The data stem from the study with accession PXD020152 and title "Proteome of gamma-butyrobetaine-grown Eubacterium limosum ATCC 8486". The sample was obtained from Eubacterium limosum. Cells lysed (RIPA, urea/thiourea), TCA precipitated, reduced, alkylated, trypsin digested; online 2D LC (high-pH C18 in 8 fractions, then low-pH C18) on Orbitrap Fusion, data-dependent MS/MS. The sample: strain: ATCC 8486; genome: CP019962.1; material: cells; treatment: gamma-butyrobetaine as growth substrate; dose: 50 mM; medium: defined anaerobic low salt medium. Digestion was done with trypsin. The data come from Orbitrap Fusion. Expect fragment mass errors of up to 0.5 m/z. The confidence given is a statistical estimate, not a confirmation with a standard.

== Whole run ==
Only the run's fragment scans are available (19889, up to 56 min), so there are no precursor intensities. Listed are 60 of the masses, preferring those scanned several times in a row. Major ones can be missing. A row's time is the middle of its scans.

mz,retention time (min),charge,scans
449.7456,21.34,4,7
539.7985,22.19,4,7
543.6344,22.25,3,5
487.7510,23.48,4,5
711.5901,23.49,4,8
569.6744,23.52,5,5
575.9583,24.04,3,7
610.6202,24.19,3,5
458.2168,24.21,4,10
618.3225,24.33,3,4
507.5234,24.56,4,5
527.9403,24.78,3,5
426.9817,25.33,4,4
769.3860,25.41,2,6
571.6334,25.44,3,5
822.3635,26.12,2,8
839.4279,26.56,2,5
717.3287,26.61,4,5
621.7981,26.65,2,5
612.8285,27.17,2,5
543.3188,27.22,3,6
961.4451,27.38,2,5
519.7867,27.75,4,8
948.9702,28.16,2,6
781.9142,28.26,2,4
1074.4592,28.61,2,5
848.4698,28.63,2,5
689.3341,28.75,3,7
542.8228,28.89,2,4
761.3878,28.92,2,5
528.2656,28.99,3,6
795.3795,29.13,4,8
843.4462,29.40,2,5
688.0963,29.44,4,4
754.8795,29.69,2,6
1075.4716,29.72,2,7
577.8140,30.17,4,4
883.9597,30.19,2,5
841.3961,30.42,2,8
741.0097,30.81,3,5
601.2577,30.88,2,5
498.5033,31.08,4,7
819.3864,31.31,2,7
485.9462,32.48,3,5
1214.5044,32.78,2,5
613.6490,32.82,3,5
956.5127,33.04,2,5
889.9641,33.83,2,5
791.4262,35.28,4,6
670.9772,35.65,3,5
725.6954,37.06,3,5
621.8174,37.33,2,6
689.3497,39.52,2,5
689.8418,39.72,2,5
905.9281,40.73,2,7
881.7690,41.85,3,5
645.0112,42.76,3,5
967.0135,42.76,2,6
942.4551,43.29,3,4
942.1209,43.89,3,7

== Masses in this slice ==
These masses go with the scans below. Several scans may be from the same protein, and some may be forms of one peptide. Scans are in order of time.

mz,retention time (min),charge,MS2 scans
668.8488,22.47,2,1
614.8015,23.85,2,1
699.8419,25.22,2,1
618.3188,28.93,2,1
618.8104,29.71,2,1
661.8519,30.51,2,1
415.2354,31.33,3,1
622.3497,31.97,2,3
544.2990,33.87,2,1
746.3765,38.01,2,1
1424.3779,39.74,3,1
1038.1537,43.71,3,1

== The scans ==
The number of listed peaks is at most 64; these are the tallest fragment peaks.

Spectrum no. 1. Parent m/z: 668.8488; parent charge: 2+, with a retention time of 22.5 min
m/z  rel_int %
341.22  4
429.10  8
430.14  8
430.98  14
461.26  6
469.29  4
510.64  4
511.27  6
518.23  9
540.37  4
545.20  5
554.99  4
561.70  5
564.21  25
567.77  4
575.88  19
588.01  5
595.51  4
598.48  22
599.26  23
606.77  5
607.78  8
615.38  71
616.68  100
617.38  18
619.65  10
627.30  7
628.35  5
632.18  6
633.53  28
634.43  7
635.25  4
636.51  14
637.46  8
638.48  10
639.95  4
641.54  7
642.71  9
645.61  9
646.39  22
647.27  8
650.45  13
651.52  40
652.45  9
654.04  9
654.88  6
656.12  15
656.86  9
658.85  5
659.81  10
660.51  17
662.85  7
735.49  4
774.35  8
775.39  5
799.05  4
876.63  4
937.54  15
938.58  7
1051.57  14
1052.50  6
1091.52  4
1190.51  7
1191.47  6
Interpreted peaks: y4 = 461.26 | y5 = 518.23 | y6 = 646.39 | y7 = 774.35 | y8 = 937.54 | y8^2 = 469.29 | y9 = 1051.57 | y10^2 = 575.88 | y11^2 = 619.65 | b8 = 876.63 | b10 = 1091.52 | b11 = 1190.51 | b5-18 = 545.20 | precursor-18^2 = 659.81 | y6 iso1 = 647.27 | y7 iso1 = 775.39 | y8 iso1 = 938.58 | y9 iso1 = 1052.50 | b11 iso1 = 1191.47
Best match: VSVNYQQGSQVK
How sure: high, 99%

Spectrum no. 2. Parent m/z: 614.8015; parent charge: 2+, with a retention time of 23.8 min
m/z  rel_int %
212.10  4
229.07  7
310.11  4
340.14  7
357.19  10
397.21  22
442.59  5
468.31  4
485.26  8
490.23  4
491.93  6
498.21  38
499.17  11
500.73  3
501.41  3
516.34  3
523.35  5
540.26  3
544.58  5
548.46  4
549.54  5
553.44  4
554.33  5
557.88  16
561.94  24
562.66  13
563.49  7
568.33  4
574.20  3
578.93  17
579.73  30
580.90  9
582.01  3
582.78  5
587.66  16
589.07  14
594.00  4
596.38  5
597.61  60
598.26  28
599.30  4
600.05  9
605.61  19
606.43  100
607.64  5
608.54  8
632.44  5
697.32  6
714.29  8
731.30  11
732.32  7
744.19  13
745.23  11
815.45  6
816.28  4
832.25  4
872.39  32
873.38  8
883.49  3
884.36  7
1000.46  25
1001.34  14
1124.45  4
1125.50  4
Interpreted peaks: y2 = 310.11 | y3 = 397.21 | y4 = 498.21 | y7 = 872.39 | y8 = 1000.46 | y8^2 = 500.73 | y9^2 = 557.88 | b2 = 229.07 | b3 = 357.19 | b4 = 485.26 | b6 = 731.30 | b7 = 832.25 | b2-17 = 212.10 | b3-17 = 340.14 | b6-17 = 714.29 | precursor-18^2 = 605.61 | y4 iso1 = 499.17 | y7 iso1 = 873.38 | y8 iso1 = 1001.34
Best match: NNQQFVTSYK
How sure: high, 99%

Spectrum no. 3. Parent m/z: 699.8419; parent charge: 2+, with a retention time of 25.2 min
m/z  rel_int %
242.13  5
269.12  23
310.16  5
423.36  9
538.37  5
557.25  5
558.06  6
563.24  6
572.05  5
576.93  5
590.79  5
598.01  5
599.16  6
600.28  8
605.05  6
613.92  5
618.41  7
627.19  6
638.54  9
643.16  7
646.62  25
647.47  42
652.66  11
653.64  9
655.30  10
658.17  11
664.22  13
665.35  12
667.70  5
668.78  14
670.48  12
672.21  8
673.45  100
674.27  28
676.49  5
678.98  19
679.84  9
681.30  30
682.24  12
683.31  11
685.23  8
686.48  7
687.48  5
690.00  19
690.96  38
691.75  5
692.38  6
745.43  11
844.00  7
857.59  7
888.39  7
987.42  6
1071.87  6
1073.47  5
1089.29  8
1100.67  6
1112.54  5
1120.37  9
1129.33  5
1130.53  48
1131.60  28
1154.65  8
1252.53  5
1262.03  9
Interpreted peaks: y2 = 310.16 | y3 = 423.36 | y9 = 1073.47 | y10 = 1130.53 | b2 = 269.12 | b6 = 655.30 | b10 = 1089.29 | b11 = 1252.53 | y5-17 = 670.48 | y10-18 = 1112.54 | b5-18 = 538.37 | precursor-18^2 = 690.96 | y10 iso1 = 1131.60
Best match: HMGTEVGYTIYK
How sure: high, 99%

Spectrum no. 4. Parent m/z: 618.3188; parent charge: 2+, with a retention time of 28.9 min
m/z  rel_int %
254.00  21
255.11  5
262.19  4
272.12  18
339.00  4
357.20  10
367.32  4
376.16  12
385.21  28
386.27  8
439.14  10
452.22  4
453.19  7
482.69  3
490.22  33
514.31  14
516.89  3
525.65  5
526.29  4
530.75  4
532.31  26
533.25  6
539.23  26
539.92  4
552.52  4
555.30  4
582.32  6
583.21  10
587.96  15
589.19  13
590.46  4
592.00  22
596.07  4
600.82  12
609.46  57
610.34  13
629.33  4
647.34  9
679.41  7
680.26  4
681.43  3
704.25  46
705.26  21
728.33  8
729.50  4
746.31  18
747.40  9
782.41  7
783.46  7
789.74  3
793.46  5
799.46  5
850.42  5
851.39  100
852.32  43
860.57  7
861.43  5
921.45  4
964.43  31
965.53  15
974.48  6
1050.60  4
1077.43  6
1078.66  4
Interpreted peaks: y2 = 262.19 | y3 = 376.16 | y4 = 490.22 | y6 = 704.25 | y7 = 851.39 | y8 = 964.43 | y8^2 = 482.69 | y9 = 1077.43 | y9^2 = 539.23 | b3 = 272.12 | b4 = 385.21 | b5 = 532.31 | b6 = 647.34 | b7 = 746.31 | b9 = 974.48 | b3-18 = 254.00 | b4-18 = 367.32 | b5-18 = 514.31 | b6-18 = 629.33 | b7-18 = 728.33 | a4 = 357.20 | precursor-18^2 = 609.46 | b4 iso1 = 386.27 | b5 iso1 = 533.25 | y6 iso1 = 705.26 | b7-18 iso1 = 729.50 | b7 iso1 = 747.40 | y7 iso1 = 852.32 | y8 iso1 = 965.53
Best match: GTILFDVNNDK
How sure: high, 99%

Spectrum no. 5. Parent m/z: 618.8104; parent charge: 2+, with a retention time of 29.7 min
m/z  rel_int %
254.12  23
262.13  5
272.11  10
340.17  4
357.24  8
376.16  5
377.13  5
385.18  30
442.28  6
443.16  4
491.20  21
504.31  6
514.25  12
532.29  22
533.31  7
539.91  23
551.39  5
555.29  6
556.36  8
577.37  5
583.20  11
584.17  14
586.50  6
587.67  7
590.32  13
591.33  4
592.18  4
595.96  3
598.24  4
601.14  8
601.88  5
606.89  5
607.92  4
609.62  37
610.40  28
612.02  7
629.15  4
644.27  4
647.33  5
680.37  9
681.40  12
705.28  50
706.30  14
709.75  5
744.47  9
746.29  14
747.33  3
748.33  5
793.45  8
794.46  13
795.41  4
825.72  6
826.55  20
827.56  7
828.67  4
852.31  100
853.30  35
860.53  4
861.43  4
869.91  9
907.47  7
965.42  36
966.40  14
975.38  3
Compared with scan 4, this peptide measures about 0.98 Da heavier. The peaks in common include that scan's b3, b4, b5, b6, b7, y2 and y3.
Interpreted peaks: y2 = 262.13 | y3 = 376.16 | y4 = 491.20 | y6 = 705.28 | y7 = 852.31 | y8 = 965.42 | y9^2 = 539.91 | b3 = 272.11 | b4 = 385.18 | b5 = 532.29 | b6 = 647.33 | b7 = 746.29 | b8 = 861.43 | b9 = 975.38 | b3-18 = 254.12 | b5-18 = 514.25 | a4 = 357.24 | a5 = 504.31 | y5 or y10^2 = 590.32 | precursor-18^2 = 609.62 | b5 iso1 = 533.31 | y6 iso1 = 706.30 | b7 iso1 = 747.33 | y7 iso1 = 853.30 | y8 iso1 = 966.40
Best match: GTILFDVN[Deamidated]NDK
How sure: low, 60%
Other contenders: GTILFDVNN[Deamidated]DK, very low, 35%

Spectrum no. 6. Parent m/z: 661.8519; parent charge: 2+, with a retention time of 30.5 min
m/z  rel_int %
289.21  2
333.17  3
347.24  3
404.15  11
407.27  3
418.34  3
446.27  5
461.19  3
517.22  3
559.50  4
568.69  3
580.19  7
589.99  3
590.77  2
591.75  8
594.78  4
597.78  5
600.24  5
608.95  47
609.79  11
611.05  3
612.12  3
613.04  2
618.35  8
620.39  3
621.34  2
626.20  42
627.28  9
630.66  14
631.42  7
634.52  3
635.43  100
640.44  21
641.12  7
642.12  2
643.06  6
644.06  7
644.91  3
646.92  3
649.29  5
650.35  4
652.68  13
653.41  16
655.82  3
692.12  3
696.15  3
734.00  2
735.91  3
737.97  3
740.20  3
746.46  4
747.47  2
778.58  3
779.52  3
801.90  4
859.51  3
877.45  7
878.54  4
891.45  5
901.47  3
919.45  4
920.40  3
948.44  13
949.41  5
Interpreted peaks: y3 = 333.17 | y4 = 446.27 | y5 = 559.50 | y6 = 630.66 | y8 = 891.45 | b8 = 877.45 | a4 = 404.15 | precursor-18^2 = 652.68 | b8 iso1 = 878.54
Best match: TDNTNFALLVSK
How sure: fairly high, 90%

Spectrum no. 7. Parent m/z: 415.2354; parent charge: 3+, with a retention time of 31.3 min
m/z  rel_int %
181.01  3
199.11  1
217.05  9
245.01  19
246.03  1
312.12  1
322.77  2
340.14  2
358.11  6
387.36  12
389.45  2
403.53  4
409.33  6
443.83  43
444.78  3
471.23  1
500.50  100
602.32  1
Interpreted peaks: y5^2 = 322.77 | y6^2 = 387.36 | y7^2 = 443.83 | y8^2 = 500.50 | b2 = 245.01 | b3 = 358.11 | a2 = 217.05 | precursor-18^3 = 409.33
Best match: DELLEELVKR
How sure: fairly high, 90%

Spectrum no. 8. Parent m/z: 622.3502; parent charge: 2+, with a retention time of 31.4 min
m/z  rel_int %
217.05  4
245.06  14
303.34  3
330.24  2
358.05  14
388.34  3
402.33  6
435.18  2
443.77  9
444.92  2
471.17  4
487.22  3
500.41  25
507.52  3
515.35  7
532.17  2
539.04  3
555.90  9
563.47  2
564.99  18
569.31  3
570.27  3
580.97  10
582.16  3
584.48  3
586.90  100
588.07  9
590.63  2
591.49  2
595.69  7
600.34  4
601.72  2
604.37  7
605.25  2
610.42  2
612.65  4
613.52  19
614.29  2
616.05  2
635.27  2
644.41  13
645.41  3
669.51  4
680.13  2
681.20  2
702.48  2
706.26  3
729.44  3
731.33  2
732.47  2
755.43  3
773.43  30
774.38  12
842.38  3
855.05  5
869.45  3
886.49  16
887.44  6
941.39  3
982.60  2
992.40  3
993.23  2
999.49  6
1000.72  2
Same neutral mass as scan 7, in a different charge state and at about the same time. The peaks in common include that scan's b2, b3, y7^2 and y8^2.
Interpreted peaks: y2 = 303.34 | y3 = 402.33 | y4 = 515.35 | y5 = 644.41 | y6 = 773.43 | y7 = 886.49 | y7^2 = 443.77 | y8^2 = 500.41 | y9^2 = 564.99 | b2 = 245.06 | b3 = 358.05 | b4 = 471.17 | b5 = 600.34 | b6 = 729.44 | b7 = 842.38 | b8 = 941.39 | y6-18 = 755.43 | y7-17 = 869.45 | y9-18^2 = 555.90 | a2 = 217.05 | precursor-18^2 = 613.52 | y5 iso1 = 645.41 | y6 iso1 = 774.38 | y7 iso1 = 887.44
Best match: DELLEELVKR
How sure: high, 99%

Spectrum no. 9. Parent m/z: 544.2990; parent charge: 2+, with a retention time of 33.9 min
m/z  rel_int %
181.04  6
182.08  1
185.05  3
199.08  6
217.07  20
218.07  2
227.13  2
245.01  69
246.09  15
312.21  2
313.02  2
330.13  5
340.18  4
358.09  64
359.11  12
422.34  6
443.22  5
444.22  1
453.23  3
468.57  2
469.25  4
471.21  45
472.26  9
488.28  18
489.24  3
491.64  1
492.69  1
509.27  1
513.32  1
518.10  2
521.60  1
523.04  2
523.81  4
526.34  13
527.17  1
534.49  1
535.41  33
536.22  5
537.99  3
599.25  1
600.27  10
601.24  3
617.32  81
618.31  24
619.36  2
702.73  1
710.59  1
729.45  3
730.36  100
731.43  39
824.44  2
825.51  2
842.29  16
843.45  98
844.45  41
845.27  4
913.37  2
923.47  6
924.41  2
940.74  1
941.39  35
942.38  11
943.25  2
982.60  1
Against scan 7, this peptide measures about 156.10 Da lighter. Shared peaks include scan 7's b2 and b3. Shifted by that mass, divided by the ion's charge: that scan's y8^2 to 422.34 (y7^2 here).
Interpreted peaks: y2 = 246.09 | y4 = 488.28 | y5 = 617.32 | y6 = 730.36 | y7 = 843.45 | y7^2 = 422.34 | b2 = 245.01 | b3 = 358.09 | b4 = 471.21 | b5 = 600.27 | b7 = 842.29 | b8 = 941.39 | b2-18 = 227.13 | b3-18 = 340.18 | b4-18 = 453.23 | b7-18 = 824.44 | b8-18 = 923.47 | a2 = 217.07 | a3 = 330.13 | a4 = 443.22 | precursor-18^2 = 535.41 | b4 iso1 = 472.26 | y4 iso1 = 489.24 | b5 iso1 = 601.24 | y5 iso1 = 618.31 | y6 iso1 = 731.43 | y7 iso1 = 844.45 | b8-18 iso1 = 924.41 | b8 iso1 = 942.38
Best match: DELLEELVK
How sure: high, 99%

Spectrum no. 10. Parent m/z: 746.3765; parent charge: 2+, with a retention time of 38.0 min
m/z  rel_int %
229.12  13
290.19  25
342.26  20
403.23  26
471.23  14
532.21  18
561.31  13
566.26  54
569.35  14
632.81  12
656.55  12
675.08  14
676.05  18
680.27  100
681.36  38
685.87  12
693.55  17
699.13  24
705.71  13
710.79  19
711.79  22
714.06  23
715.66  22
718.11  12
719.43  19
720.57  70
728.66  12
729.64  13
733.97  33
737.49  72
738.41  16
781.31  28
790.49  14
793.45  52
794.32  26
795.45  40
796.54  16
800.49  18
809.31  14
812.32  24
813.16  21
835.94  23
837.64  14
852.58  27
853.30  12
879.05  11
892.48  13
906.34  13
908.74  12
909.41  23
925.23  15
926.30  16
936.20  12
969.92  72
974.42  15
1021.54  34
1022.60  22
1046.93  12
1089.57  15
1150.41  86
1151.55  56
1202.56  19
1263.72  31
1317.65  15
Interpreted peaks: y2 = 290.19 | y3 = 403.23 | y4 = 566.26 | y5 = 680.27 | y6 = 793.45 | y7 = 906.34 | y8 = 1021.54 | y9 = 1150.41 | y10 = 1263.72 | b2 = 229.12 | b3 = 342.26 | b4 = 471.23 | b6 = 699.13 | b7 = 812.32 | b8 = 926.30 | b9 = 1089.57 | b10 = 1202.56 | b11 = 1317.65 | b5-17 = 569.35 | b8-17 = 909.41 | precursor-18^2 = 737.49 | y5 iso1 = 681.36 | y8 iso1 = 1022.60 | y9 iso1 = 1151.55
Best match: NNIEDILNYIDR
How sure: high, 99%

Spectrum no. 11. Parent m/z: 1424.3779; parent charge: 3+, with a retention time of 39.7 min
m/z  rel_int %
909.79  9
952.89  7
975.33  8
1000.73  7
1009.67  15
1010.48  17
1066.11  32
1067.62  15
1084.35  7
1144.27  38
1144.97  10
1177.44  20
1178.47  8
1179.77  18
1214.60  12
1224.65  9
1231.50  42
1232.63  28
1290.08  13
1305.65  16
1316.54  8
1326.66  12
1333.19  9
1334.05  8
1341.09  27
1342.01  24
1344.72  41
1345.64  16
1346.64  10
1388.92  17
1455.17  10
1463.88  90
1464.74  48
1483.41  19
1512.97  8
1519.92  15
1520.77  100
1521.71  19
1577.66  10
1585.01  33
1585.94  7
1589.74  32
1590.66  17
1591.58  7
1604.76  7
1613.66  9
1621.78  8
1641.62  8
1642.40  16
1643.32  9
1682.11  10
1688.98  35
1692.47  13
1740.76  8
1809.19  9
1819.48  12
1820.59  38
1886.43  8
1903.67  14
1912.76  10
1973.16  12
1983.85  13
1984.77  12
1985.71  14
Interpreted peaks: y8 = 975.33 | y10 = 1177.44 | y11 = 1305.65 | y14 = 1589.74 | y17 = 1903.67 | y17^2 = 952.89 | y18^2 = 1009.67 | y19^2 = 1066.11 | y21^2 = 1144.27 | y22^2 = 1179.77 | y27^2 = 1463.88 | y29^2 = 1585.01 | y30^2 = 1641.62 | b11 = 1231.50 | b12 = 1344.72 | b17 = 1912.76 | b18 = 1983.85 | b25^2 = 1341.09 | b28^2 = 1483.41 | b11-17 = 1214.60 | b12-18 = 1326.66 | y10 iso1 = 1178.47 | b11 iso1 = 1232.63 | b12 iso1 = 1345.64 | y14 iso1 = 1590.66 | b18 iso1 = 1984.77
Best match: IPYGNTELTLELPDEQVAGVLNSNIGNLQSDQTEDDIVR selected as M+1
How sure: fairly high, 90%

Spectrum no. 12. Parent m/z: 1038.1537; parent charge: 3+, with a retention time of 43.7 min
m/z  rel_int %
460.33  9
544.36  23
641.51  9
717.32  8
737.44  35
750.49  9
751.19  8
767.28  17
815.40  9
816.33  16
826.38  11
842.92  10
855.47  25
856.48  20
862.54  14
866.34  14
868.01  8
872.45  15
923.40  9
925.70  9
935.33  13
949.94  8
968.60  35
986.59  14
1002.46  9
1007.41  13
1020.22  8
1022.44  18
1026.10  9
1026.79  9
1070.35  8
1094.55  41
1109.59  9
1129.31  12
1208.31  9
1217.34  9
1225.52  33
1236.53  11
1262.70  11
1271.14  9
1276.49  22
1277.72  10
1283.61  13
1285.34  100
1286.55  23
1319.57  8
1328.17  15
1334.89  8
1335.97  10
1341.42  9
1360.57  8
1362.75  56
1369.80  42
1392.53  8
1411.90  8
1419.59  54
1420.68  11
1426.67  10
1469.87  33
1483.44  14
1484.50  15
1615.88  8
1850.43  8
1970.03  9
Interpreted peaks: no ion series assigned
Best match: no peptide assigned

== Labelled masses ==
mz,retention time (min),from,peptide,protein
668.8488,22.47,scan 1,VSVNYQQGSQVK,Penicillin-binding protein 1A (A0AAC9W4T1)
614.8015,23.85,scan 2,NNQQFVTSYK,Stage 0 sporulation protein A homolog (A0ABT5UVI5)
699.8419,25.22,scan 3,HMGTEVGYTIYK,FAD-dependent oxidoreductase (A0AAC9QRJ3)
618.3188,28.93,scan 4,GTILFDVNNDK,UPF0297 protein B2M23_07730 (A0A0U3E6S1)
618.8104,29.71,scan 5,GTILFDVN[Deamidated]NDK (site uncertain),UPF0297 protein B2M23_07730 (A0A0U3E6S1)
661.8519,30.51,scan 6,TDNTNFALLVSK,FAD-dependent oxidoreductase (A0AAC9QRJ3)
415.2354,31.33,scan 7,DELLEELVKR,UPF0297 protein B2M23_07730 (A0A0U3E6S1)
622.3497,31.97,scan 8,DELLEELVKR,UPF0297 protein B2M23_07730 (A0A0U3E6S1)
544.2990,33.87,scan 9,DELLEELVK,UPF0297 protein B2M23_07730 (A0A0U3E6S1)
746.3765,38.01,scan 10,NNIEDILNYIDR,Stage 0 sporulation protein A homolog (A0ABT5UVI5)
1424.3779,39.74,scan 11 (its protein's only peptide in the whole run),IPYGNTELTLELPDEQVAGVLNSNIGNLQSDQTEDDIVR selected as M+1,Lactate racemization operon protein LarA (A0AAC9QTJ0) (rests on one peptide)
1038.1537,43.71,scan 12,no label,-

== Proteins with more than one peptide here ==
- Scans 2 and 10: 2 peptides of Stage 0 sporulation protein A homolog (PTZ04_17110, A0ABT5UVI5). These scans cover residues 203-212 and 241-252 of its 358 residues.
- Scans 3 and 6: 2 peptides of FAD-dependent oxidoreductase (B2M23_03045, A0AAC9QRJ3). These scans cover residues 145-156 and 299-310 of its 461 residues.
- Scans 4, 5, 7, 8 and 9: 3 peptides of UPF0297 protein B2M23_07730 (B2M23_07730, A0A0U3E6S1). These scans cover residues 10-20 and 74-83 of its 90 residues.